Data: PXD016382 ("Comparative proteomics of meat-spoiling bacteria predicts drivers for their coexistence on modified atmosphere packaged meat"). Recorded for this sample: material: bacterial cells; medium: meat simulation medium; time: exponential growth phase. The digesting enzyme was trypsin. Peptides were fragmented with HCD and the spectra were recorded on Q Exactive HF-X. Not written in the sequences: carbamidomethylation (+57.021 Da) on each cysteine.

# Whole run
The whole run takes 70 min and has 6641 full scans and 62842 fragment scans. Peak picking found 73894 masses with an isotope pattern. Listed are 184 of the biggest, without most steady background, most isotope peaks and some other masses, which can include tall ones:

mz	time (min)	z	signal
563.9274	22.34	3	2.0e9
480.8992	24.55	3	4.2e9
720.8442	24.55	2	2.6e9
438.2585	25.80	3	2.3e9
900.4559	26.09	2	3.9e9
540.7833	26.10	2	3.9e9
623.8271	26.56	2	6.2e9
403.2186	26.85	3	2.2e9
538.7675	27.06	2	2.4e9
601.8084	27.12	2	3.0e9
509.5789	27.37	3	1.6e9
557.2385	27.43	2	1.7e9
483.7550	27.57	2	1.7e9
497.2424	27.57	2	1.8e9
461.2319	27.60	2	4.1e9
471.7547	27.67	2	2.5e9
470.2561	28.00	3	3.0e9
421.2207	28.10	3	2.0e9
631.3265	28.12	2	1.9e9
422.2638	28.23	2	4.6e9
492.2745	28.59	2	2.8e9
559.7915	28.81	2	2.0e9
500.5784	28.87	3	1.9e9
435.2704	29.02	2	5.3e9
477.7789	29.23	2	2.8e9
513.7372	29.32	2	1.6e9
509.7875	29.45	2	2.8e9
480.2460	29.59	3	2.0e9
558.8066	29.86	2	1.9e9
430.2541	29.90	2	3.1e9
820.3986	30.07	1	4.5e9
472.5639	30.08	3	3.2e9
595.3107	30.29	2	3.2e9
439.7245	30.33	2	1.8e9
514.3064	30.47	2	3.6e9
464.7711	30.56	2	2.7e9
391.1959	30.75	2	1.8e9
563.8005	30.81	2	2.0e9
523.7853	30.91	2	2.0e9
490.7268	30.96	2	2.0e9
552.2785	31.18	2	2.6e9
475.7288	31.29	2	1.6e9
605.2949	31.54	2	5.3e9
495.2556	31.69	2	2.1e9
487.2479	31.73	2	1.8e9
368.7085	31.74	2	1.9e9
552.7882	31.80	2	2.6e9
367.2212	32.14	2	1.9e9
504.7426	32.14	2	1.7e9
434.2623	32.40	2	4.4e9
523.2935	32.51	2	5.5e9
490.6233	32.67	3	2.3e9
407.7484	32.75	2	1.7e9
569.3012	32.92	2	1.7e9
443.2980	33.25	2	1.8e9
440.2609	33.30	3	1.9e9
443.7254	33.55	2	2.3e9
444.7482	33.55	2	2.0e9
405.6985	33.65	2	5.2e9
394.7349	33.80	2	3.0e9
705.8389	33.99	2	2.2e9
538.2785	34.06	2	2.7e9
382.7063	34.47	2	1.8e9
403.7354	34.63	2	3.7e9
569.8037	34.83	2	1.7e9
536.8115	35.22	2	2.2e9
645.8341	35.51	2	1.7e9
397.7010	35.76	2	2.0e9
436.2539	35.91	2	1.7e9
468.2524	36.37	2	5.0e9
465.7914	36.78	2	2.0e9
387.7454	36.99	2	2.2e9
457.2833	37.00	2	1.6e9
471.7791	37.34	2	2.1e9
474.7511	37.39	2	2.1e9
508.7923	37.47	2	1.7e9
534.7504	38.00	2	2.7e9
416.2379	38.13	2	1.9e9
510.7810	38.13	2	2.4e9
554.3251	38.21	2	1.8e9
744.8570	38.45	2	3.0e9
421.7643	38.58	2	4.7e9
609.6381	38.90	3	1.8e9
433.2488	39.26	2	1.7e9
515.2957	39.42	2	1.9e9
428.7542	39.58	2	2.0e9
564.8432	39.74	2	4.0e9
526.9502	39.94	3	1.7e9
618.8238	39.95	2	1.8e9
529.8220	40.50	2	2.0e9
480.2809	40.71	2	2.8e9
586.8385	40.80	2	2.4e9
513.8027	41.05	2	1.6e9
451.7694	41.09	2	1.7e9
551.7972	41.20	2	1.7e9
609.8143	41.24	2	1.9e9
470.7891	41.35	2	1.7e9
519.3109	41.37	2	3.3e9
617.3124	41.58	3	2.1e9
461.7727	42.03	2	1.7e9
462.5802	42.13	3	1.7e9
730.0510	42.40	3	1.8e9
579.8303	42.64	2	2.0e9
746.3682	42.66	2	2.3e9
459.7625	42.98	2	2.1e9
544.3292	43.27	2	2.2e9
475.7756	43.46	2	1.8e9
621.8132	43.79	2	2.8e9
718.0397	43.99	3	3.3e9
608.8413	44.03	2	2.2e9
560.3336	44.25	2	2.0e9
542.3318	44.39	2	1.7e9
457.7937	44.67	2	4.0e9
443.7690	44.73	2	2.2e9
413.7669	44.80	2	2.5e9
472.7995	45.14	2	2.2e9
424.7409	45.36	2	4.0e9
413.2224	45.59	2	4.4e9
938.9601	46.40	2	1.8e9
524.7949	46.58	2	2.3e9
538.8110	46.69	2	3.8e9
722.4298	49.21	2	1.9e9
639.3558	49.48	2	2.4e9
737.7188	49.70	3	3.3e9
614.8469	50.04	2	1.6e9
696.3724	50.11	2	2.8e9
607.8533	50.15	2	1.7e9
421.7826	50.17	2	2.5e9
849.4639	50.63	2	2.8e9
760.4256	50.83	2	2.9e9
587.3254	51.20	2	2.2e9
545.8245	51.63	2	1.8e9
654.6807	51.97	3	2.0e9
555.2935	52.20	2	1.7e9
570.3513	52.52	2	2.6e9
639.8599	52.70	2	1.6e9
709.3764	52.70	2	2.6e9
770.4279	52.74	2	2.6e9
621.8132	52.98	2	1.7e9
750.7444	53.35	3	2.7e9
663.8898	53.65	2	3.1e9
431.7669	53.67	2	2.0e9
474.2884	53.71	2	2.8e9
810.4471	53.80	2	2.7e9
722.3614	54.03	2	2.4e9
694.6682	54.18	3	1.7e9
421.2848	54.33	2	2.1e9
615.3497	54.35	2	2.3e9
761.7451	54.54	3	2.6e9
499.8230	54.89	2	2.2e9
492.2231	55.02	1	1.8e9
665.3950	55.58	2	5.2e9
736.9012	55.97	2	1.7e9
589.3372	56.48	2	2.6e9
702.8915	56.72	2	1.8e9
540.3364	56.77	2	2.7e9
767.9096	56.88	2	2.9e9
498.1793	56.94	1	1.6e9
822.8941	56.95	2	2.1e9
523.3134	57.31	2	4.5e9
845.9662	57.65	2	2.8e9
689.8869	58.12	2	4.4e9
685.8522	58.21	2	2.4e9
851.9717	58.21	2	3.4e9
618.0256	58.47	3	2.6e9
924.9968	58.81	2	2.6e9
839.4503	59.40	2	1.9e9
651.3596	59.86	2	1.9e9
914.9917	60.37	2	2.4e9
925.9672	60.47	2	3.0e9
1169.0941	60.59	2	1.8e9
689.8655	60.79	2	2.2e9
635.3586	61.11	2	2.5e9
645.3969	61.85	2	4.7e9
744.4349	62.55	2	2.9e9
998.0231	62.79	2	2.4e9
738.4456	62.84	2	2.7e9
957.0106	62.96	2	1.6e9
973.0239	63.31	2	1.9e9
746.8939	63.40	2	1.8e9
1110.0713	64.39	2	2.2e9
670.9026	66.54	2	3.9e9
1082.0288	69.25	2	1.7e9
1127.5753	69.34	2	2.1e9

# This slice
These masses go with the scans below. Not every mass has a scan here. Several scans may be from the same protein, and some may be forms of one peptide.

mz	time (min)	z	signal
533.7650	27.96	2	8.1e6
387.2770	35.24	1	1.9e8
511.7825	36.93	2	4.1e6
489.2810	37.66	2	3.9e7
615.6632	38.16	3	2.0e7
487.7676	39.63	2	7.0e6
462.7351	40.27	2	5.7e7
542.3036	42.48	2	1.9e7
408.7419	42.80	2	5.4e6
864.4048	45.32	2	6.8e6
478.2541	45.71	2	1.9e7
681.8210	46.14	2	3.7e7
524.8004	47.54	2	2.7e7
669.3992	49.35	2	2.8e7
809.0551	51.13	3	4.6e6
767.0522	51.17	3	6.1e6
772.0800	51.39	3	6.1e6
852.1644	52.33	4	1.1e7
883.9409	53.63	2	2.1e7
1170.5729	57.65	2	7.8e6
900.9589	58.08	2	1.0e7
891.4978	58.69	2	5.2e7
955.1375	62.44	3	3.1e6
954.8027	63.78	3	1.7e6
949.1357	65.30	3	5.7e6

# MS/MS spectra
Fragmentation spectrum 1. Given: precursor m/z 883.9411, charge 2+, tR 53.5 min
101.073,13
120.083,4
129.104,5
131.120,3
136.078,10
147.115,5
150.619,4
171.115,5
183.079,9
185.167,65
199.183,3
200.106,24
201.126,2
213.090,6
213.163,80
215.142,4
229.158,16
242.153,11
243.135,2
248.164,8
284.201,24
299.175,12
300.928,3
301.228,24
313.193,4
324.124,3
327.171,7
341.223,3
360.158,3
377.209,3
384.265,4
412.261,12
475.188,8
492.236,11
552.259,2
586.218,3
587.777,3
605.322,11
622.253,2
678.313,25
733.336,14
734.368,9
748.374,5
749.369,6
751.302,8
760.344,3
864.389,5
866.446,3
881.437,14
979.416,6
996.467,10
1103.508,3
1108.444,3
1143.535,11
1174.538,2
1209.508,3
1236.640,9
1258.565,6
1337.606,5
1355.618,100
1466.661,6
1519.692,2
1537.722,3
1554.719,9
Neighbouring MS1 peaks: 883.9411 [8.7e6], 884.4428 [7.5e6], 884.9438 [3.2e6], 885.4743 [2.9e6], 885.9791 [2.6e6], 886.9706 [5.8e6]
Annotated peaks: 147.115 (y1 +K); 248.164 (y2 +T); 377.209 (y3 +E); 492.236 (y4 +D); 605.322 (y5 +I); 734.368 (y6 +E); 881.437 (y7 +F); 996.467 (y8 +D); 1143.535 (y9 +F); 1258.565 (y10 +D); 1355.618 (y11 +P); 678.313 (y11++); 1554.719 (y13 +AQ); 213.163 (b2 +IV); 284.201 (b3 +A); 412.261 (b4 +Q); 129.104 (y1-H2O); 1337.606 (y11-H2O); 1466.661 (y12-NH3); 733.336 (y12-H2O++); 185.167 (a2); 384.265 (a4); 171.115 (internal VA); 200.106 (internal AQ); 213.090 (internal PD); 215.142 (internal EI-CO); 243.135 (internal EI); 299.175 (internal VAQ); 360.158 (internal PDF); 475.188 (internal PDFD); 751.302 (internal PDFDFE); 101.073 (imm Q); 120.083 (imm F)
Candidate peptides: {"IVAQPDFDFEIDETK": "99%"}
Protein: 6-phospho-beta-glucosidase (RAK27_02795, A0AAW9JQ21)

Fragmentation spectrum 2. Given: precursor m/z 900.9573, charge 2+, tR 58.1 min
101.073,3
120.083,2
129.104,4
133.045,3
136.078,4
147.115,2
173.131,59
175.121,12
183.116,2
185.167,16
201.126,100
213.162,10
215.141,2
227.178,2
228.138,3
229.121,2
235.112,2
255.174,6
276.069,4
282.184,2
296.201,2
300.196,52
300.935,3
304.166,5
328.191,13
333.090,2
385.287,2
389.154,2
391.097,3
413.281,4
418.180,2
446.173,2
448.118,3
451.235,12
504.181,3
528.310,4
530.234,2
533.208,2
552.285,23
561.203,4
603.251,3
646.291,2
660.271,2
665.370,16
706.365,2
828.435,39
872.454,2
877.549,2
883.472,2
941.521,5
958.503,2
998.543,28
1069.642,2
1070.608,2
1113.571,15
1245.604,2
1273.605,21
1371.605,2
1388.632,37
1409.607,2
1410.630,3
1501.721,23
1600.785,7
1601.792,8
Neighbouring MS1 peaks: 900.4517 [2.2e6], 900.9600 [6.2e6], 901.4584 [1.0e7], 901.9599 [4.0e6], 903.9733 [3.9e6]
Annotated peaks: 175.121 (y1 +R); 304.166 (y2 +E); 451.235 (y3 +F); 552.285 (y4 +T); 665.370 (y5 +L); 828.435 (y6 +Y); 941.521 (y7 +I); 998.543 (y8 +G); 1113.571 (y9 +D); 1273.605 (y10 +C); 1388.632 (y11 +D); 1501.721 (y12 +L); 1600.785 (y13 +V); 201.126 (b2 +TV); 300.196 (b3 +V); 413.281 (b4 +L); 528.310 (b5 +D); 1371.605 (y11-NH3); 183.116 (b2-H2O); 282.184 (b3-H2O); 173.131 (a2); 385.287 (a4); 185.167 (internal VL-CO); 213.162 (internal VL); 215.141 (internal LT); 229.121 (internal LD); 276.069 (internal DC); 328.191 (internal VLD); 333.090 (internal CDG); 389.154 (internal LDC); 391.097 (internal DCD); 446.173 (internal CDGI); 448.118 (internal DCDG); 504.181 (internal LDCD); 120.083 (imm F); 133.045 (imm C(cam)); 136.078 (imm Y); 1601.792 (y13 M+1)
Candidate peptides: {"TVVLDCDGIYLTFER": "99%"}
Protein: Preprotein translocase subunit YajC (yajC, A0AAW9JRY1)

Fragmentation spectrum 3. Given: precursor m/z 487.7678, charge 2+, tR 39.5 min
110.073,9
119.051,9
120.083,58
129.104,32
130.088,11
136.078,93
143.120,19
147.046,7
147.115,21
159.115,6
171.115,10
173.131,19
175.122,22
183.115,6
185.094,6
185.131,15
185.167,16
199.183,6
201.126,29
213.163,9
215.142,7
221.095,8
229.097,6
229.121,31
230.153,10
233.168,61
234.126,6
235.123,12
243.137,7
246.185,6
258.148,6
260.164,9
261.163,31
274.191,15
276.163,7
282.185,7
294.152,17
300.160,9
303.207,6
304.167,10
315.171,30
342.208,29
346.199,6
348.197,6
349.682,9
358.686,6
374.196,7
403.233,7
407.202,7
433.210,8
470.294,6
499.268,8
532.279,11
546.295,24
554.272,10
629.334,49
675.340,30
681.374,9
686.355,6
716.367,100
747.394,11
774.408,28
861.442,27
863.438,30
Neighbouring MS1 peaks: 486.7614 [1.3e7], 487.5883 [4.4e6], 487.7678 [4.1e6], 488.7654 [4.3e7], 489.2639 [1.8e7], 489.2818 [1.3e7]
Annotated peaks: 175.122 (y1 +R); 304.167 (y2 +E); 433.210 (y3 +E); 546.295 (y4 +I); 675.340 (y5 +E); 774.408 (y6 +V); 861.442 (y7 +S); 201.126 (b2 +LS); 183.115 (b2-H2O); 282.185 (b3-H2O); 173.131 (a2)
Candidate peptides: {"LSVEIEER": "99%"}
Protein: ABC transporter permease (RAK27_02770, A0AAW9K5H2)

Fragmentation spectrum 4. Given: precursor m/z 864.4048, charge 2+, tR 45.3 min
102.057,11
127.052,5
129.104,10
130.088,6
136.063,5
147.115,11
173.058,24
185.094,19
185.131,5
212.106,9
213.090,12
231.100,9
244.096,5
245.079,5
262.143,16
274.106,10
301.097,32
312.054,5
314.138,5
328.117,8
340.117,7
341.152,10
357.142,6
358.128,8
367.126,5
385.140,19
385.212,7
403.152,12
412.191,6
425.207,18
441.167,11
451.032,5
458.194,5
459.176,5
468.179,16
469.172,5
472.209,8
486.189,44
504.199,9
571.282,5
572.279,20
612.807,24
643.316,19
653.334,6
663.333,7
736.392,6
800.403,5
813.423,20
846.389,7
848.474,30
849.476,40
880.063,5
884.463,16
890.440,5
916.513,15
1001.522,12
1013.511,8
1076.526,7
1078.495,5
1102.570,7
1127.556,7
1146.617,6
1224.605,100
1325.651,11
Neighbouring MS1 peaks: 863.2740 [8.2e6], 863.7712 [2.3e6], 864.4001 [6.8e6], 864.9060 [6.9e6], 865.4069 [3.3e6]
Annotated peaks: 147.115 (y1 +K); 262.143 (y2 +D); 425.207 (y3 +Y); 572.279 (y4 +F); 643.316 (y5 +A); 813.423 (y7 +GL); 884.463 (y8 +A); 1013.511 (y9 +E); 1127.556 (y10 +N); 1224.605 (y11 +P); 612.807 (y11++); 1325.651 (y12 +T); 663.333 (y12++); 173.058 (b2 +GD); 403.152 (b4 +ET); 504.199 (b5 +T); 129.104 (y1-H2O); 130.088 (y1-NH3); 385.140 (b4-H2O); 486.189 (b5-H2O); 274.106 (a3); 185.131 (internal LA); 212.106 (internal PN); 213.090 (internal ET-H2O); 231.100 (internal ET); 244.096 (internal NE); 245.079 (internal DE); 341.152 (internal PNE); 412.191 (internal PNEA); 102.057 (imm E)
Candidate peptides: {"GDETTPNEAGLAFYDK": "99%"}
Protein: 6-phospho-beta-glucosidase (RAK27_02795, A0AAW9JQ21)

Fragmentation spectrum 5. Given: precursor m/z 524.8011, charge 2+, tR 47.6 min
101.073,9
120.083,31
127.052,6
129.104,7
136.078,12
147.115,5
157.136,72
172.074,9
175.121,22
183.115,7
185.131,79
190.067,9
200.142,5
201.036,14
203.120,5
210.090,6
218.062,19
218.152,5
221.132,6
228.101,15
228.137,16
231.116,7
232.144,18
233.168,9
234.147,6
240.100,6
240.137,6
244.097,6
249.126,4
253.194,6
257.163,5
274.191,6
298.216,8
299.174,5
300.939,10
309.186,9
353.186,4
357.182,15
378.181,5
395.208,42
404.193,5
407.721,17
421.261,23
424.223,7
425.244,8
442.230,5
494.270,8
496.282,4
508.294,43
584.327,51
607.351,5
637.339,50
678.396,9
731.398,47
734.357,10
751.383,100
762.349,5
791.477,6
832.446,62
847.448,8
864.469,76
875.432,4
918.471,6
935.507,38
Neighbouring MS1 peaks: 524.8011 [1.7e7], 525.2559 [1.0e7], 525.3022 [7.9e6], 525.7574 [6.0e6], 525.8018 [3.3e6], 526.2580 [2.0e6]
Annotated peaks: 175.121 (y1 +R); 232.144 (y2 +G); 395.208 (y3 +Y); 508.294 (y4 +L); 637.339 (y5 +E); 751.383 (y6 +N); 864.469 (y7 +L); 935.507 (y8 +A); 185.131 (b2 +LA); 298.216 (b3 +L); 378.181 (y3-NH3); 734.357 (y6-NH3); 847.448 (y7-NH3); 424.223 (y7-NH3++); 157.136 (a2); 200.142 (internal LN-CO); 228.137 (internal LN); 244.097 (internal NE); 299.174 (internal ALN); 357.182 (internal LNE); 136.078 (imm Y)
Candidate peptides: {"LALNELYGR": "99%"}
Protein: 6-phospho-beta-glucosidase (RAK27_02795, A0AAW9JQ21)
Looks chimeric with: EQIAIFEAK (2+, m/z 524.80): 147.115 (y1); 218.152 (y2); 494.270 (y4); 607.351 (y5); 678.396 (y6); 791.477 (y7)

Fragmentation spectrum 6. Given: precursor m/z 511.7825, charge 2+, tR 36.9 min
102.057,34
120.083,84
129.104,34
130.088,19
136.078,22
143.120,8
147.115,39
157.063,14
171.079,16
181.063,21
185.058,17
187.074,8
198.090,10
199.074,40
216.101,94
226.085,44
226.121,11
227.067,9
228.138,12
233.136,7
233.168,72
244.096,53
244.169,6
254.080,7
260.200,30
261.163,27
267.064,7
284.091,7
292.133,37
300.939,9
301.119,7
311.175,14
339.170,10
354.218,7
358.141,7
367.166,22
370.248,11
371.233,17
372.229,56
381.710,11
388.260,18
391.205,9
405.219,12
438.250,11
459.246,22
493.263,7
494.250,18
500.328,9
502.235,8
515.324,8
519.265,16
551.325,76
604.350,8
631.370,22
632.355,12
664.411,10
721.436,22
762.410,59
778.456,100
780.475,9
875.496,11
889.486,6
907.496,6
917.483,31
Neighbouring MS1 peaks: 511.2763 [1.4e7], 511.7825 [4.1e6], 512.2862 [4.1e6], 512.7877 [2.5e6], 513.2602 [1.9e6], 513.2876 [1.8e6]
Annotated peaks: 147.115 (y1 +K); 372.229 (y3 +PQ); 500.328 (y4 +K); 631.370 (y5 +M); 762.410 (y6 +M); 381.710 (y6++); 875.496 (y7 +L); 438.250 (y7++); 261.163 (b2 +FL); 129.104 (y1-H2O); 130.088 (y1-NH3); 354.218 (y3-H2O); 233.168 (a2); 120.083 (imm F)
Candidate peptides: {"FLMMKPQK": "90%"}
Protein: Preprotein translocase subunit YajC (yajC, A0AAW9JRY1)

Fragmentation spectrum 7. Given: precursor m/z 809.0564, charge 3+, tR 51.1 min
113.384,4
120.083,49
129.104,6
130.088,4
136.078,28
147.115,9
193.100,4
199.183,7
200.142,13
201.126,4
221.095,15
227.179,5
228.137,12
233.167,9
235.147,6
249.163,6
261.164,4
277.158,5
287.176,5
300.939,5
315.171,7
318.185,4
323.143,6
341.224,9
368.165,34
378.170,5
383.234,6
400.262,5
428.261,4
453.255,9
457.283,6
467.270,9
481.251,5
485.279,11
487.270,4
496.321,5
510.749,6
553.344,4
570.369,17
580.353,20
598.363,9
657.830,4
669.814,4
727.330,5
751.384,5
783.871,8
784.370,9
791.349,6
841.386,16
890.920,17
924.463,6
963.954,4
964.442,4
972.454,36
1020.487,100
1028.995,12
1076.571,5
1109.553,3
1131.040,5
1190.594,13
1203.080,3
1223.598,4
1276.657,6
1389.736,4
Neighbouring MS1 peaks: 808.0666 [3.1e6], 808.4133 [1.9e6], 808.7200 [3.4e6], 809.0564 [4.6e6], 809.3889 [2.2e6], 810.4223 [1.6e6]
Annotated peaks: 147.115 (y1 +K); 924.463 (y8); 1109.553 (y10 +GQ); 1223.598 (y11 +N); 669.814 (y12++ +D); 727.330 (y13++ +D); 783.871 (y14++ +L); 841.386 (y15++ +D); 890.920 (y16++ +V); 972.454 (y17++ +Y); 1028.995 (y18++ +I); 1131.040 (y20++ +GF); 221.095 (b2 +YG); 368.165 (b3 +F); 481.251 (b4 +I); 129.104 (y1-H2O); 130.088 (y1-NH3); 1020.487 (y18-NH3++); 193.100 (a2); 453.255 (a4); 233.167 (internal FI-CO); 249.163 (internal IY-CO); 261.164 (internal FI); 277.158 (internal IY); 318.185 (internal GFI); 378.170 (internal YVD); 120.083 (imm F); 136.078 (imm Y); 784.370 (y14++ M+1)
Candidate peptides: {"YGFIYVDLDDNGQGTGNRYEK with an M+1 precursor": "99%"}
Protein: 6-phospho-beta-glucosidase (RAK27_02795, A0AAW9JQ21)

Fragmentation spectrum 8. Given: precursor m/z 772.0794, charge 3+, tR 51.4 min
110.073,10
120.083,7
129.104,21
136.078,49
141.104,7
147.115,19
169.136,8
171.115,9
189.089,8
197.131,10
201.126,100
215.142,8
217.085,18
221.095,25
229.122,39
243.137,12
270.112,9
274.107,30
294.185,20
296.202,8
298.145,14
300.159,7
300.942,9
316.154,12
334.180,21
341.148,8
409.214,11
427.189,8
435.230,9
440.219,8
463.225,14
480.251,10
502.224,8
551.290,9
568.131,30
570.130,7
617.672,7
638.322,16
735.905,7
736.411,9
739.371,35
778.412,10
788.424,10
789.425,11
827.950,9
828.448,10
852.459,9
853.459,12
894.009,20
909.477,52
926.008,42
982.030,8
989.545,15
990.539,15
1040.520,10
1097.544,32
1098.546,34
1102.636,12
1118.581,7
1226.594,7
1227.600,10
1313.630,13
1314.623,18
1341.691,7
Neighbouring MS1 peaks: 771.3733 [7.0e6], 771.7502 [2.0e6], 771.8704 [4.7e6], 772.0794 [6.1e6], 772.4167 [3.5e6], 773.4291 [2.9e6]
Annotated peaks: 147.115 (y1 +K); 778.412 (y13++); 827.950 (y14++ +V); 926.008 (y16++ +PV); 221.095 (b2 +YG); 334.180 (b3 +I); 463.225 (b4 +E); 129.104 (y1-H2O); 201.126 (y2-NH3); 894.009 (y16-CH4SO++); 1341.691 (b12-H2O); 435.230 (a4); 296.202 (internal PVV); 300.159 (internal GIE); 110.073 (imm H); 136.078 (imm Y); 828.448 (y14++ M+1)
Candidate peptides: {"YGIEPVVTISHYEM[Oxidation]PLHLAK with an M+1 precursor": "90%"}
Protein: 6-phospho-beta-glucosidase (RAK27_02795, A0AAW9JQ21)

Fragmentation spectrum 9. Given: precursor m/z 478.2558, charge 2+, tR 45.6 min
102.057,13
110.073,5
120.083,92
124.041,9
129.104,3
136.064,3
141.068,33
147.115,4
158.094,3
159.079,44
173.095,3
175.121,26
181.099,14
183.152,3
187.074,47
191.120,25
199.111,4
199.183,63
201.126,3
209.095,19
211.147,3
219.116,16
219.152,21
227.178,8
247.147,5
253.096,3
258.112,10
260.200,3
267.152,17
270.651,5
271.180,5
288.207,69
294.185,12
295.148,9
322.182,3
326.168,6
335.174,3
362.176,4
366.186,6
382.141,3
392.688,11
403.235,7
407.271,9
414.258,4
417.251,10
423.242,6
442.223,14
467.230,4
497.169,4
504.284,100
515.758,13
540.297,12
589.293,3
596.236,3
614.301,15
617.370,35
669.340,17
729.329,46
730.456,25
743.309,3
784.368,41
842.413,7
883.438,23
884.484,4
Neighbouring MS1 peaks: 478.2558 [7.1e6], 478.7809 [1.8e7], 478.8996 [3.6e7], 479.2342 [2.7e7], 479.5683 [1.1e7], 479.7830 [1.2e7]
Annotated peaks: 175.121 (y1 +R); 467.230 (y3 +YE); 614.301 (y4 +F); 729.329 (y5 +D); 842.413 (y6 +I); 227.178 (b2 +LI); 158.094 (y1-NH3); 199.183 (a2); 102.057 (imm E); 120.083 (imm F)
Candidate peptides: {"LIDFYER": "99%"}
Protein: 6-phospho-beta-glucosidase (RAK27_02795, A0AAW9JQ21)
Looks chimeric with: GEAFFVDEHDLR (3+, m/z 478.90): 187.074 (b2); 258.112 (b3); 288.207 (y2); 403.235 (y3); 540.297 (y4); 669.340 (y5); 784.368 (y6); 883.438 (y7)

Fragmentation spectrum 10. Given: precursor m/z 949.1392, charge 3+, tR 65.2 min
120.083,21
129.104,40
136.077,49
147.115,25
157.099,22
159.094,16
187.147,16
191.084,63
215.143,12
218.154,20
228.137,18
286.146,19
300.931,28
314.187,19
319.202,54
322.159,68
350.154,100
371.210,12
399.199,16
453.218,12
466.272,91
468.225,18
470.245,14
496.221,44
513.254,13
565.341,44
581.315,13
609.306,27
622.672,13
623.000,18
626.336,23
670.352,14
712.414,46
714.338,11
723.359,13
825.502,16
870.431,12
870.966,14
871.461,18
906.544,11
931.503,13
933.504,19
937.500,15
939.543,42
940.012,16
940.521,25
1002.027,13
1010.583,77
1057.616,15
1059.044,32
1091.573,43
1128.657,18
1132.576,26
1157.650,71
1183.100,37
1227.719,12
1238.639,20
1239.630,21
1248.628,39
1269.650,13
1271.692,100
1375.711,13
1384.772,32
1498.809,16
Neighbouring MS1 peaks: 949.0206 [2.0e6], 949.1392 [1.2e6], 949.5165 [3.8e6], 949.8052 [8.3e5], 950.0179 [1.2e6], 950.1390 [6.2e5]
Annotated peaks: 147.115 (y1 +K); 1091.573 (y10); 1238.639 (y11 +F); 1375.711 (y12 +H); 937.500 (y17++); 1002.027 (y18++ +E); 1059.044 (y19++ +N); 1132.576 (y20++ +F); 1183.100 (y21++ +T); 1248.628 (y22++ +M); 350.154 (b2 +YW); 129.104 (y1-H2O); 1239.630 (y22-H2O++); 322.159 (a2); 120.083 (imm F); 136.077 (imm Y); 159.094 (imm W)
Candidate peptides: {"YWMTFNEINSALHFPVMSQGLTMK": "90%"}
Protein: 6-phospho-beta-glucosidase (RAK27_02795, A0AAW9JQ21)
Looks chimeric with: GVAGGGNLNFANLFVFTAK (2+, m/z 949.02): 157.099 (b2); 218.154 (y2); 228.137 (b3); 319.202 (y3); 466.272 (y4); 565.341 (y5); 626.336 (b8); 712.414 (y6); 825.502 (y7); 939.543 (y8); 1010.583 (y9); 1157.650 (y10); 1271.692 (y11); 1384.772 (y12)

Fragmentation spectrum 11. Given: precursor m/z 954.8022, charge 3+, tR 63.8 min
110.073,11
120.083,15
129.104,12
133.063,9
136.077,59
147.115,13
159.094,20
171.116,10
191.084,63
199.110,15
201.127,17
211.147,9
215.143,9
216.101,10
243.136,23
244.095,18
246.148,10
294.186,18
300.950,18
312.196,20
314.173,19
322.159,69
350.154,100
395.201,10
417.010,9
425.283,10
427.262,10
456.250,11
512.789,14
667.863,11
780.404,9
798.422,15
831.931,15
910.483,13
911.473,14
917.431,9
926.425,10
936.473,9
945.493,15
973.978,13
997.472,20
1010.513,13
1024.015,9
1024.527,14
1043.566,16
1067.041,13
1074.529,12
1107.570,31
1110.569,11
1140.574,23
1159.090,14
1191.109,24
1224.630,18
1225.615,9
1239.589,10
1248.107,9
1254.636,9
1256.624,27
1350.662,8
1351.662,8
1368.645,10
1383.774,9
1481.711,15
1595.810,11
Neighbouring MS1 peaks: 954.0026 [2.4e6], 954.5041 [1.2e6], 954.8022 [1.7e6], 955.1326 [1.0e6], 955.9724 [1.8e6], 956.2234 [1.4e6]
Annotated peaks: 147.115 (y1 +K); 395.201 (y3 +TM[Oxidation]); 780.404 (y7); 1010.513 (y9 +VM); 1107.570 (y10 +P); 1254.636 (y11 +F); 831.931 (y15++); 945.493 (y17++ +IN); 1067.041 (y19++ +NE); 1140.574 (y20++ +F); 1191.109 (y21++ +T); 1256.624 (y22++ +M); 350.154 (b2 +YW); 129.104 (y1-H2O); 1043.566 (y10-CH4SO); 1248.107 (y22-NH3++); 917.431 (b15-H2O++); 322.159 (a2); 171.116 (internal GL); 215.143 (internal LT); 216.101 (internal SQ); 243.136 (internal EI); 244.095 (internal NE); 110.073 (imm H); 120.083 (imm F); 136.077 (imm Y); 159.094 (imm W)
Candidate peptides: {"YWMTFNEINSALHFPVMSQGLTM[Oxidation]K with an M+1 precursor": "90%"}
Protein: 6-phospho-beta-glucosidase (RAK27_02795, A0AAW9JQ21)

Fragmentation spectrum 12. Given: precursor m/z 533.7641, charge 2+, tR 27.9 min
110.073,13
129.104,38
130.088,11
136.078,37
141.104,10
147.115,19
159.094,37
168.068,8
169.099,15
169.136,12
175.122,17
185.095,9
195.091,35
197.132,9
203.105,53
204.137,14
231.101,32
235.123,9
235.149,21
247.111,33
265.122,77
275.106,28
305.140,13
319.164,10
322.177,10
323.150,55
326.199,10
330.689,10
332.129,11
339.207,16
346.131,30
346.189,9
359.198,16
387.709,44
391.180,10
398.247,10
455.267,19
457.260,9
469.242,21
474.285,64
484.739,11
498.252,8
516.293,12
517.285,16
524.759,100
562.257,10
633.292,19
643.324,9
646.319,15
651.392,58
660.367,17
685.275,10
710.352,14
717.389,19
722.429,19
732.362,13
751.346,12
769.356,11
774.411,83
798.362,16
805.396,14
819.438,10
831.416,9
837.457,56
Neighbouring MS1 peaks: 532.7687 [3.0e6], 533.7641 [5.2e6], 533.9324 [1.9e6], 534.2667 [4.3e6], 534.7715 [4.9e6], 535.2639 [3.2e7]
Annotated peaks: 147.115 (y1 +K); 474.285 (y4 +GNR); 660.367 (y5 +W); 330.689 (y5++); 717.389 (y6 +G); 359.198 (y6++); 774.411 (y7 +G); 387.709 (y7++); 469.242 (y8++ +Y); 129.104 (y1-H2O); 130.088 (y1-NH3); 457.260 (y4-NH3); 322.177 (y5-NH3++); 275.106 (b2-H2O); 332.129 (b3-H2O); 265.122 (a2); 524.759 (p-H2O++); 136.078 (imm Y); 159.094 (imm W)
Candidate peptides: {"EYGGWGNRK": "99%"}
Protein: 6-phospho-beta-glucosidase (RAK27_02795, A0AAW9JQ21)

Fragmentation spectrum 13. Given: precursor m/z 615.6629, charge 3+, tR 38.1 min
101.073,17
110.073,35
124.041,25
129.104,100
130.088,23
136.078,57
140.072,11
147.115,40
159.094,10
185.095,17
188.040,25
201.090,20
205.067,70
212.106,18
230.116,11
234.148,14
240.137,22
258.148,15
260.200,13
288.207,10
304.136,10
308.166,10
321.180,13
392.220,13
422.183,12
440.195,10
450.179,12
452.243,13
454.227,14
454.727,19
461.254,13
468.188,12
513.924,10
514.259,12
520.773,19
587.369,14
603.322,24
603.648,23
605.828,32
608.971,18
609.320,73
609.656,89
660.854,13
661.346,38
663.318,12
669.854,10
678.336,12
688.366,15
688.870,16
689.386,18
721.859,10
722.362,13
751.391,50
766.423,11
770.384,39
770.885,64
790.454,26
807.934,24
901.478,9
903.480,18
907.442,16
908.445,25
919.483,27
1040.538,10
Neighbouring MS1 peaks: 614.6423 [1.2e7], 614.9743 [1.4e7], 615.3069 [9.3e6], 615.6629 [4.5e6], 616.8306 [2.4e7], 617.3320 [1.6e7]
Annotated peaks: 147.115 (y1 +K); 234.148 (y2 +S); 321.180 (y3 +S); 392.220 (y4 +A); 766.423 (y7 +QFV); 903.480 (y8 +H); 452.243 (y8++); 1040.538 (y9 +H); 520.773 (y9++); 605.828 (y11++ +GL); 669.854 (y12++ +Q); 751.391 (y13++ +Y); 807.934 (y14++ +I); 230.116 (b2 +QT); 129.104 (y1-H2O); 130.088 (y1-NH3); 660.854 (y12-H2O++); 661.346 (y12-NH3++); 212.106 (b2-H2O); 101.073 (a1); 609.320 (p-H2O+++); 609.656 (p-NH3+++); 240.137 (internal VAS-H2O); 258.148 (internal VAS); 110.073 (imm H); 136.078 (imm Y)
Candidate peptides: {"QTIYQGLHHQFVASSK with an M+1 precursor": "99%"}
Protein: 6-phospho-beta-glucosidase (RAK27_02795, A0AAW9JQ21)

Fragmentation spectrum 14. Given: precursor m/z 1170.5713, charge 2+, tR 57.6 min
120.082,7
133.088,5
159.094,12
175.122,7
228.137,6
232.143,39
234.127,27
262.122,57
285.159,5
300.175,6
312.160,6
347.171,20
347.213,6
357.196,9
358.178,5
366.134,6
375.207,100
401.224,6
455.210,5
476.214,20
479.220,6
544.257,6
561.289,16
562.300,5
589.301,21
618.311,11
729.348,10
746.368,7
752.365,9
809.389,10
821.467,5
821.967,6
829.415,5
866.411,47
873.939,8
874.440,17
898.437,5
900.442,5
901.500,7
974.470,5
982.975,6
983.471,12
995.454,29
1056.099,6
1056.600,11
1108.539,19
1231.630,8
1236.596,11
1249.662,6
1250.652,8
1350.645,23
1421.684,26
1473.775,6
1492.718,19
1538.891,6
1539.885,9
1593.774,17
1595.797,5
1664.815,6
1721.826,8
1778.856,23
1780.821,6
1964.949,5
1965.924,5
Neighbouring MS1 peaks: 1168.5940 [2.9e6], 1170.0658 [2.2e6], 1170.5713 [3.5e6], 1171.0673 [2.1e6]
Annotated peaks: 175.122 (y1 +R); 232.143 (y2 +G); 347.171 (y3 +D); 476.214 (y4 +E); 589.301 (y5 +L); 752.365 (y6 +Y); 809.389 (y7 +G); 866.411 (y8 +G); 995.454 (y9 +E); 1108.539 (y10 +L); 1236.596 (y11 +Q); 1350.645 (y12 +N); 1421.684 (y13 +A); 1492.718 (y14 +A); 1593.774 (y15 +T); 1664.815 (y16 +A); 1721.826 (y17 +G); 1778.856 (y18 +G); 1964.949 (y19 +W); 982.975 (y19++); 262.122 (b2 +NF); 375.207 (b3 +L); 561.289 (b4 +W); 618.311 (b5 +G); 746.368 (b7 +GA); 357.196 (b3-H2O); 358.178 (b3-NH3); 544.257 (b4-NH3); 729.348 (b7-NH3); 829.415 (b8-H2O); 900.442 (b9-H2O); 234.127 (a2); 347.213 (a3); 300.175 (internal LW); 120.082 (imm F); 159.094 (imm W); 983.471 (y19++ M+1)
Candidate peptides: {"NFLWGGATAANQLEGGYLEDGR with an M+1 precursor": "99%"}
Protein: 6-phospho-beta-glucosidase (RAK27_02795, A0AAW9JQ21)

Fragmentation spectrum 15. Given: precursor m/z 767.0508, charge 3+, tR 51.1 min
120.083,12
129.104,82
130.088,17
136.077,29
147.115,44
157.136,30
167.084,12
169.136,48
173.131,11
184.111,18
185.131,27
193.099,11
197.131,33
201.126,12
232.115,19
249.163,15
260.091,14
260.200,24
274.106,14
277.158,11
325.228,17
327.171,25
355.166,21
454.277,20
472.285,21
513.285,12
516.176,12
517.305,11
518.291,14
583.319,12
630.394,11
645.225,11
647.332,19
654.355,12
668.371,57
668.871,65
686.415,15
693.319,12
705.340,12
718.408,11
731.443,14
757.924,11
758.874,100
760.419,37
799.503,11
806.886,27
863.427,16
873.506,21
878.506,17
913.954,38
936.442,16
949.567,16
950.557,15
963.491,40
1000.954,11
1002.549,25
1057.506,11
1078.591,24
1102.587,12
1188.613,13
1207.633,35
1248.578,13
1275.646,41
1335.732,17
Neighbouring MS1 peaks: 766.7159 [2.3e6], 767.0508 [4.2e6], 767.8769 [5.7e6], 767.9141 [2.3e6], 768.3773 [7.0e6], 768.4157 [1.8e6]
Annotated peaks: 147.115 (y1 +K); 1248.578 (y11); 693.319 (y12++ +H); 806.886 (y15++ +GGL); 863.427 (y16++ +I); 913.954 (y17++ +T); 963.491 (y18++ +V); 260.091 (b3 +GDS); 129.104 (y1-H2O); 130.088 (y1-NH3); 355.166 (b4-H2O); 668.371 (b7-H2O)
Candidate peptides: {"GDSIVTIGGLHGEIDEINESDK with an M+1 precursor": "90%"}
Protein: Preprotein translocase subunit YajC (yajC, A0AAW9JRY1)

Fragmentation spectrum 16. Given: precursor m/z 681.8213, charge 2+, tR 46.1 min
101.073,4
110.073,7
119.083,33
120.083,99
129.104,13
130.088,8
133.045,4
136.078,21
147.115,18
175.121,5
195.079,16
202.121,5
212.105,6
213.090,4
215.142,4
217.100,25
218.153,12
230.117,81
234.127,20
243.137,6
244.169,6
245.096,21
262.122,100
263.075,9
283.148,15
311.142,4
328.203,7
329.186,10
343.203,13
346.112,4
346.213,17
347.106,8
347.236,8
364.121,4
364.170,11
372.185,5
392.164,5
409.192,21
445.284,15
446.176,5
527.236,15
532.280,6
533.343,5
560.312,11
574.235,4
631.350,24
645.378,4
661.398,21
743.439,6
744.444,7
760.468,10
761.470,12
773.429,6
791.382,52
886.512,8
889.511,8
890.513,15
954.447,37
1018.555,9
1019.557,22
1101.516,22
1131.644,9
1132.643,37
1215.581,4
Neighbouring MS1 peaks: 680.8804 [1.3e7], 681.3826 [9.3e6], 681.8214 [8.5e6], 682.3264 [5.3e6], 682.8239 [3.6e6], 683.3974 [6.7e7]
Annotated peaks: 147.115 (y1 +K); 218.153 (y2 +A); 346.213 (y3 +Q); 445.284 (y4 +V); 560.312 (y5 +D); 631.350 (y6 +A); 791.382 (y7 +C); 954.447 (y8 +Y); 1101.516 (y9 +F); 262.122 (b2 +FN); 409.192 (b3 +F); 129.104 (y1-H2O); 130.088 (y1-NH3); 328.203 (y3-H2O); 329.186 (y3-NH3); 245.096 (b2-NH3); 392.164 (b3-NH3); 234.127 (a2); 283.148 (internal FY-CO); 311.142 (internal FY); 347.106 (internal CAD); 446.176 (internal CADV); 101.073 (imm Q); 120.083 (imm F); 133.045 (imm C(cam)); 136.078 (imm Y)
Candidate peptides: {"FNFYCADVQAK": "99%"}
Protein: 6-phospho-beta-glucosidase (RAK27_02795, A0AAW9JQ21)

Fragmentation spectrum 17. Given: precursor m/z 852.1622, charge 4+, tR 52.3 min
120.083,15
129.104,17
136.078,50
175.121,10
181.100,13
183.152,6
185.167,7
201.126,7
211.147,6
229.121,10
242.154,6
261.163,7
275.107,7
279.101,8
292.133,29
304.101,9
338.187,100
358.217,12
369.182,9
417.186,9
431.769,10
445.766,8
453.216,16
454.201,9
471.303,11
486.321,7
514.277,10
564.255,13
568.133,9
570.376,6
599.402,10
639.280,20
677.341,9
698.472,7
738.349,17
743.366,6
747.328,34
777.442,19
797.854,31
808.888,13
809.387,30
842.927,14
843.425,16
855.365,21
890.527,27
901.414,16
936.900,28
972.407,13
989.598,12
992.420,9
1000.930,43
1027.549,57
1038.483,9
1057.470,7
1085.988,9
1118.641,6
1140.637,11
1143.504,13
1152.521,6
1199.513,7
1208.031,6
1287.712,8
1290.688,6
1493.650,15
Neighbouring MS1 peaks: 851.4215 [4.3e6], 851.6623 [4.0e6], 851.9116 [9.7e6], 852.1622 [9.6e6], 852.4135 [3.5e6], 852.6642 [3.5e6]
Annotated peaks: 175.121 (y1 +R); 338.187 (y2 +Y); 453.216 (y3 +D); 639.280 (y5 +AD); 738.349 (y6 +V); 901.414 (y7 +Y); 1038.483 (y8 +H); 1152.521 (y9 +N); 1493.650 (y12 +PDE); 747.328 (y12++); 797.854 (y13++ +T); 855.365 (y14++ +D); 936.900 (y15++ +Y); 972.407 (y16++ +A); 1000.930 (y17++ +G); 1057.470 (y18++ +L); 1085.988 (y19++ +G); 1143.504 (y20++ +N[Deamidated]); 1208.031 (y21++ +E); 292.133 (b2 +YQ); 777.442 (b6); 890.527 (b7 +I); 445.766 (b7++); 989.598 (b8 +V); 1118.641 (b9 +E); 1290.688 (b11 +N[Deamidated]G); 992.420 (y17-NH3++); 1199.513 (y21-NH3++); 275.107 (b2-NH3); 183.152 (internal PL-CO); 201.126 (internal VE-CO); 211.147 (internal PL); 229.121 (internal VE); 242.154 (internal LGA); 261.163 (internal LF); 279.101 (internal YD); 358.217 (internal PLF); 471.303 (internal PLFI); 570.376 (internal PLFIV); 120.083 (imm F); 136.078 (imm Y)
Candidate peptides: {"YQKPLFIVEN[Deamidated]GLGAYDTPDENHYVADDYR with an M+2 precursor": "90%"}
Protein: 6-phospho-beta-glucosidase (RAK27_02795, A0AAW9JQ21)

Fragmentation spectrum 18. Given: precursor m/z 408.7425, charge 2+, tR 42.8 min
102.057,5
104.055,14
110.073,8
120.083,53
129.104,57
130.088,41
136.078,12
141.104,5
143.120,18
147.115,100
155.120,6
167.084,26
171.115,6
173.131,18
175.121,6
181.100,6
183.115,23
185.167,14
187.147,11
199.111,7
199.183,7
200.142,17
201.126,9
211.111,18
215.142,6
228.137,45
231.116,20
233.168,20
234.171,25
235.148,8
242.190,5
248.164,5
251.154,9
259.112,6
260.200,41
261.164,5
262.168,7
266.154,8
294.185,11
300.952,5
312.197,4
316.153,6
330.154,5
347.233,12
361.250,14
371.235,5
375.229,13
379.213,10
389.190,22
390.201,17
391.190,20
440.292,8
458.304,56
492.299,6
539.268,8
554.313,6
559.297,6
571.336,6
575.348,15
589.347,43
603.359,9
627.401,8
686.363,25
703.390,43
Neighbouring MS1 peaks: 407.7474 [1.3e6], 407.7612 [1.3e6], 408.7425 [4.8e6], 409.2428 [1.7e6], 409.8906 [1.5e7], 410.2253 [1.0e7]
Annotated peaks: 147.115 (y1 +K); 260.200 (y2 +I); 361.250 (y3 +T); 458.304 (y4 +P); 589.347 (y5 +M); 703.390 (y6 +N); 228.137 (b2 +LN); 129.104 (y1-H2O); 130.088 (y1-NH3); 242.190 (y2-H2O); 440.292 (y4-H2O); 571.336 (y5-H2O); 686.363 (y6-NH3); 211.111 (b2-NH3); 539.268 (b5-H2O); 200.142 (a2); 171.115 (internal PT-CO); 181.100 (internal PT-H2O); 187.147 (internal TI-CO); 199.111 (internal PT); 215.142 (internal TI); 294.185 (internal PTI-H2O); 312.197 (internal PTI); 330.154 (internal MPT); 104.055 (imm M)
Candidate peptides: {"LNMPTIK": "98%"}
Protein: ABC transporter permease (RAK27_02770, A0AAW9K5H2)

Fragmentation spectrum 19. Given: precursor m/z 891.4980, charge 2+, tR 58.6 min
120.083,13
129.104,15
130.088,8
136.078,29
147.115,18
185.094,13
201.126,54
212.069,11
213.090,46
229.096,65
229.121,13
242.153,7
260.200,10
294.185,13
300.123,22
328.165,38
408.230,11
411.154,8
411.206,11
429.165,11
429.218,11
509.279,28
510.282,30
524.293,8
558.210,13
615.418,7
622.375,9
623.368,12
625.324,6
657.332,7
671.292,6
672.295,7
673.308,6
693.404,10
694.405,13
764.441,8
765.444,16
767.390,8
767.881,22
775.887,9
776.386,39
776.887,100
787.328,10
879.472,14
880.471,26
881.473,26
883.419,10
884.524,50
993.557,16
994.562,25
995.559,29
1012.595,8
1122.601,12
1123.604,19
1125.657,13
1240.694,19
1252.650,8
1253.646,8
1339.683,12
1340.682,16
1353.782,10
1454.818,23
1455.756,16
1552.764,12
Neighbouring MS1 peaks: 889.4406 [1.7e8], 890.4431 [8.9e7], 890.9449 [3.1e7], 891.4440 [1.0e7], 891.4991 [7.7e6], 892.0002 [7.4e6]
Annotated peaks: 147.115 (y1 +K); 260.200 (y2 +L); 615.418 (y5 +LEI); 884.524 (y8 +PGD); 1125.657 (y10 +IQ); 1240.694 (y11 +D); 1353.782 (y12 +L); 1454.818 (y13 +T); 229.096 (b2 +NN); 328.165 (b3 +V); 429.218 (b4 +T); 657.332 (b6 +LD); 129.104 (y1-H2O); 130.088 (y1-NH3); 994.562 (y9-H2O); 995.559 (y9-NH3); 212.069 (b2-NH3); 411.206 (b4-H2O); 524.293 (b5-H2O); 880.471 (b8-H2O); 625.324 (internal PGDLEI); 881.473 (b8-H2O M+1)
Candidate peptides: {"NNVTLDIQPGDLEILK": "99%"}
Protein: 6-phospho-beta-glucosidase (RAK27_02795, A0AAW9JQ21)

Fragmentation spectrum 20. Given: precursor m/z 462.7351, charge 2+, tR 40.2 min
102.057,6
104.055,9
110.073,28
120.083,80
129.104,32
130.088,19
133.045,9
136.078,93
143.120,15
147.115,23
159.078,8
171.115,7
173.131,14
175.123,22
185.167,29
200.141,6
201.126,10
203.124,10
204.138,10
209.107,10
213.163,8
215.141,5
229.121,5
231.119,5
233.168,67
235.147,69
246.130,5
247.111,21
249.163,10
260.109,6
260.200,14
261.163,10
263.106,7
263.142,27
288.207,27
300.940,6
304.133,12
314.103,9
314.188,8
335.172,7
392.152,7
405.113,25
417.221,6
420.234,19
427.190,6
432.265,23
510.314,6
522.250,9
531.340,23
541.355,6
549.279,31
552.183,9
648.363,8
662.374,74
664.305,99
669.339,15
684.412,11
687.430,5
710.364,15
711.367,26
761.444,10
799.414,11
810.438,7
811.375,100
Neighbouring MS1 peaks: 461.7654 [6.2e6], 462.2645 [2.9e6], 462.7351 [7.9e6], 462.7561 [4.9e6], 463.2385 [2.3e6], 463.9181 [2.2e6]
Annotated peaks: 147.115 (y1 +K); 260.200 (y2 +L); 420.234 (y3 +C); 549.279 (y4 +E); 664.305 (y5 +D); 811.375 (y6 +F); 261.163 (b2 +IF); 129.104 (y1-H2O); 130.088 (y1-NH3); 233.168 (a2); 392.152 (internal FDE); 405.113 (internal DEC); 552.183 (internal FDEC); 102.057 (imm E); 120.083 (imm F); 133.045 (imm C(cam))
Candidate peptides: {"IFDECLK": "50%", "LFDECLK": "50%"}
I/L variants: identical fragment masses.
Protein: 6-phospho-beta-glucosidase (RAK27_02795, A0AAW9JQ21)

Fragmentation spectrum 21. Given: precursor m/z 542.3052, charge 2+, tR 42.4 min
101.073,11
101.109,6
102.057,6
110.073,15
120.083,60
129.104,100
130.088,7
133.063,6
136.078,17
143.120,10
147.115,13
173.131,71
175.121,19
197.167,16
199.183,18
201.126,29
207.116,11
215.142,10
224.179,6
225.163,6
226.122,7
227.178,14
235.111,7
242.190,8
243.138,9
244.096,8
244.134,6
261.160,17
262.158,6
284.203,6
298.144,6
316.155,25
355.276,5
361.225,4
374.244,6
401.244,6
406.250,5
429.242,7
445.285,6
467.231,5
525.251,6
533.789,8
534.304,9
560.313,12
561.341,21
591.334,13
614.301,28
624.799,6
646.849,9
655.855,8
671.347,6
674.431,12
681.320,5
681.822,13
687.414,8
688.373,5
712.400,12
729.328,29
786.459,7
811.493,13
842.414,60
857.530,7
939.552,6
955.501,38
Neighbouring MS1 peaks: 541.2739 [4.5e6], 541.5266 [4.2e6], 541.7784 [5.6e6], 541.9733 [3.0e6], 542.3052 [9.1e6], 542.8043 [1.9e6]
Compared with scan 9, the neutral mass is about 128.10 Da heavier. Shared peaks include scan 9's y1, y3, y4, y5 and y6. Moved by the same mass: scan 9's b2 to 355.276 (b3 here).
Annotated peaks: 175.121 (y1 +R); 467.231 (y3 +YE); 614.301 (y4 +F); 729.328 (y5 +D); 842.414 (y6 +I); 955.501 (y7 +L); 242.190 (b2 +KL); 355.276 (b3 +I); 224.179 (b2-H2O); 225.163 (b2-NH3); 101.109 (a1); 533.789 (p-NH3++); 102.057 (imm E); 120.083 (imm F); 136.078 (imm Y)
Candidate peptides: {"KLIDFYER": "99%"}
Protein: 6-phospho-beta-glucosidase (RAK27_02795, A0AAW9JQ21)
Looks chimeric with: FSEEKVEHFNNLQDALNK (4+, m/z 541.28): 147.115 (y1); 235.111 (b2); 261.160 (y2); 374.244 (y3); 445.285 (y4); 560.313 (y5); 688.373 (y6)

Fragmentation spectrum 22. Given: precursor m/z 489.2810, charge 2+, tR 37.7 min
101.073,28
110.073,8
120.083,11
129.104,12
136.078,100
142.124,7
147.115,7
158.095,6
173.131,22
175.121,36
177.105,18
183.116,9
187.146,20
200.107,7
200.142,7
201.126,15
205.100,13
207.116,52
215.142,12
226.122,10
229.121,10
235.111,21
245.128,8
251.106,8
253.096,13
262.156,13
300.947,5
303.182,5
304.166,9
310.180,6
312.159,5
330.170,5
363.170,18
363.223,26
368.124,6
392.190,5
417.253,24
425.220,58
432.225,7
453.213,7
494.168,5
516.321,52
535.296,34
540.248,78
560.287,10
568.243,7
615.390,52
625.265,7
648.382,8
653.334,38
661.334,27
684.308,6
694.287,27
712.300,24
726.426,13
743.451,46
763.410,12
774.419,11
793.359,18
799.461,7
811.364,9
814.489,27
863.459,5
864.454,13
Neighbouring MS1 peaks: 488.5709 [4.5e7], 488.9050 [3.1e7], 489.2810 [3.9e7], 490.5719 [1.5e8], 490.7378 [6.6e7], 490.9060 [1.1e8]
Annotated peaks: 175.121 (y1 +R); 304.166 (y2 +E); 417.253 (y3 +L); 516.321 (y4 +V); 615.390 (y5 +V); 743.451 (y6 +Q); 814.489 (y7 +A); 235.111 (b2 +YA); 363.170 (b3 +Q); 158.095 (y1-NH3); 726.426 (y6-NH3); 363.223 (y6-H2O++); 207.116 (a2); 200.107 (internal AQ); 101.073 (imm Q); 136.078 (imm Y)
Candidate peptides: {"YAQVVLER": "99%"}
Protein: 6-phospho-beta-glucosidase (RAK27_02795, A0AAW9JQ21)
Looks chimeric with: LTDIPQYK (2+, m/z 489.28): 147.115 (y1); 215.142 (b2); 310.180 (y2); 330.170 (b3); 535.296 (y4); 648.382 (y5); 763.410 (y6); 864.454 (y7)

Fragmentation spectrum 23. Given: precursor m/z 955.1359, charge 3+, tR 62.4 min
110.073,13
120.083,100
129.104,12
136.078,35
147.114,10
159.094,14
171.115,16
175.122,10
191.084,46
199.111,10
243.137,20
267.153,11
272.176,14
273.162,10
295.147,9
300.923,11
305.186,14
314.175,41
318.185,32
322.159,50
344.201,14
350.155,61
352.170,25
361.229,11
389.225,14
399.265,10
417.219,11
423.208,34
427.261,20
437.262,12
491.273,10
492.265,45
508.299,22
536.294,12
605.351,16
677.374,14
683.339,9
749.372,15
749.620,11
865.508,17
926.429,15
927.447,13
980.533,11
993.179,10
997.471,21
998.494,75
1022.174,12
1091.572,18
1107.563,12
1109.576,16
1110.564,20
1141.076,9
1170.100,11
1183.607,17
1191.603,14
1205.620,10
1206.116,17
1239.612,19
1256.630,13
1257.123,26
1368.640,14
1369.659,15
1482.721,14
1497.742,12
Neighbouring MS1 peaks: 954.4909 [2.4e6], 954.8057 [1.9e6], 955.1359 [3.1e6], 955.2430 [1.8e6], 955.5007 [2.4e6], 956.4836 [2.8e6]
Annotated peaks: 147.114 (y1 +K); 677.374 (y6); 1107.563 (y10); 1256.630 (y22++); 350.155 (b2 +YW); 926.429 (b15++); 129.104 (y1-H2O); 322.159 (a2); 344.201 (internal FPV); 110.073 (imm H); 120.083 (imm F); 136.078 (imm Y); 159.094 (imm W); 1257.123 (y22++ M+1)
Candidate peptides: {"YWMTFNEINSALHFPVM[Oxidation]SQGLTMK with an M+2 precursor": "15%", "YWMTFN[Deamidated]EINSALHFPVM[Oxidation]SQGLTMK with an M+1 precursor": "10%", "YWMTFNEIN[Deamidated]SALHFPVM[Oxidation]SQGLTMK with an M+1 precursor": "10%", "YWM[Oxidation]TFNEINSALHFPVMSQGLTMK with an M+2 precursor": "10%"}
Protein: 6-phospho-beta-glucosidase (RAK27_02795, A0AAW9JQ21), if the peptide is right

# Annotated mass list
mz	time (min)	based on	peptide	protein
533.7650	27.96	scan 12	EYGGWGNRK	6-phospho-beta-glucosidase (A0AAW9JQ21)
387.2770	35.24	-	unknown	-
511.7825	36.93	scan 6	FLMMKPQK	yajC
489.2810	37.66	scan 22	YAQVVLER	6-phospho-beta-glucosidase (A0AAW9JQ21)
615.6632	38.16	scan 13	QTIYQGLHHQFVASSK with an M+1 precursor	6-phospho-beta-glucosidase (A0AAW9JQ21)
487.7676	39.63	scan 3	LSVEIEER	ABC transporter permease (A0AAW9K5H2)
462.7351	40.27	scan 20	IFDECLK (I or L uncertain)	6-phospho-beta-glucosidase (A0AAW9JQ21)
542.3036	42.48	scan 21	KLIDFYER	6-phospho-beta-glucosidase (A0AAW9JQ21)
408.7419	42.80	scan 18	LNMPTIK	ABC transporter permease (A0AAW9K5H2)
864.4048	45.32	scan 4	GDETTPNEAGLAFYDK	6-phospho-beta-glucosidase (A0AAW9JQ21)
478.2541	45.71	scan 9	LIDFYER	6-phospho-beta-glucosidase (A0AAW9JQ21)
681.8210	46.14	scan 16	FNFYCADVQAK	6-phospho-beta-glucosidase (A0AAW9JQ21)
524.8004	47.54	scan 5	LALNELYGR	6-phospho-beta-glucosidase (A0AAW9JQ21)
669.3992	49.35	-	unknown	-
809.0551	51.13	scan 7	YGFIYVDLDDNGQGTGNRYEK with an M+1 precursor	6-phospho-beta-glucosidase (A0AAW9JQ21)
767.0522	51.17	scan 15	GDSIVTIGGLHGEIDEINESDK with an M+1 precursor	yajC
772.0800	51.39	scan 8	YGIEPVVTISHYEM[Oxidation]PLHLAK with an M+1 precursor	6-phospho-beta-glucosidase (A0AAW9JQ21)
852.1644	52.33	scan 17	YQKPLFIVEN[Deamidated]GLGAYDTPDENHYVADDYR with an M+2 precursor	6-phospho-beta-glucosidase (A0AAW9JQ21)
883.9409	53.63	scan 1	IVAQPDFDFEIDETK	6-phospho-beta-glucosidase (A0AAW9JQ21)
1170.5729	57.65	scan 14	NFLWGGATAANQLEGGYLEDGR with an M+1 precursor	6-phospho-beta-glucosidase (A0AAW9JQ21)
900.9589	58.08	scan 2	TVVLDCDGIYLTFER	yajC
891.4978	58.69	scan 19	NNVTLDIQPGDLEILK	6-phospho-beta-glucosidase (A0AAW9JQ21)
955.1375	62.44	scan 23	YWMTFNEINSALHFPVM[Oxidation]SQGLTMK with an M+2 precursor (only a guess)	6-phospho-beta-glucosidase (A0AAW9JQ21), if the peptide is right
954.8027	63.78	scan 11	YWMTFNEINSALHFPVMSQGLTM[Oxidation]K with an M+1 precursor	6-phospho-beta-glucosidase (A0AAW9JQ21)
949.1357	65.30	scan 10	YWMTFNEINSALHFPVMSQGLTMK	6-phospho-beta-glucosidase (A0AAW9JQ21)

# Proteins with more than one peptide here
- Scans 1, 4, 5, 7, 8, 9, 10, 11, 12, 13, 14, 16, 17, 19, 20, 21 and 22: 16 peptides of 6-phospho-beta-glucosidase (RAK27_02795, A0AAW9JQ21). These scans cover residues 11-32, 49-63, 106-172, 179-202, 209-224, 267-277, 291-306, 362-399 and 443-463 of its 481 residues. Scan 23 may belong here too.
- Scans 2, 6 and 15: 3 peptides of Preprotein translocase subunit YajC (yajC, A0AAW9JRY1). These scans cover residues 19-26 and 42-78 of its 125 residues.
- Scans 3 and 18: 2 peptides of ABC transporter permease (RAK27_02770, A0AAW9K5H2). These scans cover residues 177-184 and 230-236 of its 252 residues.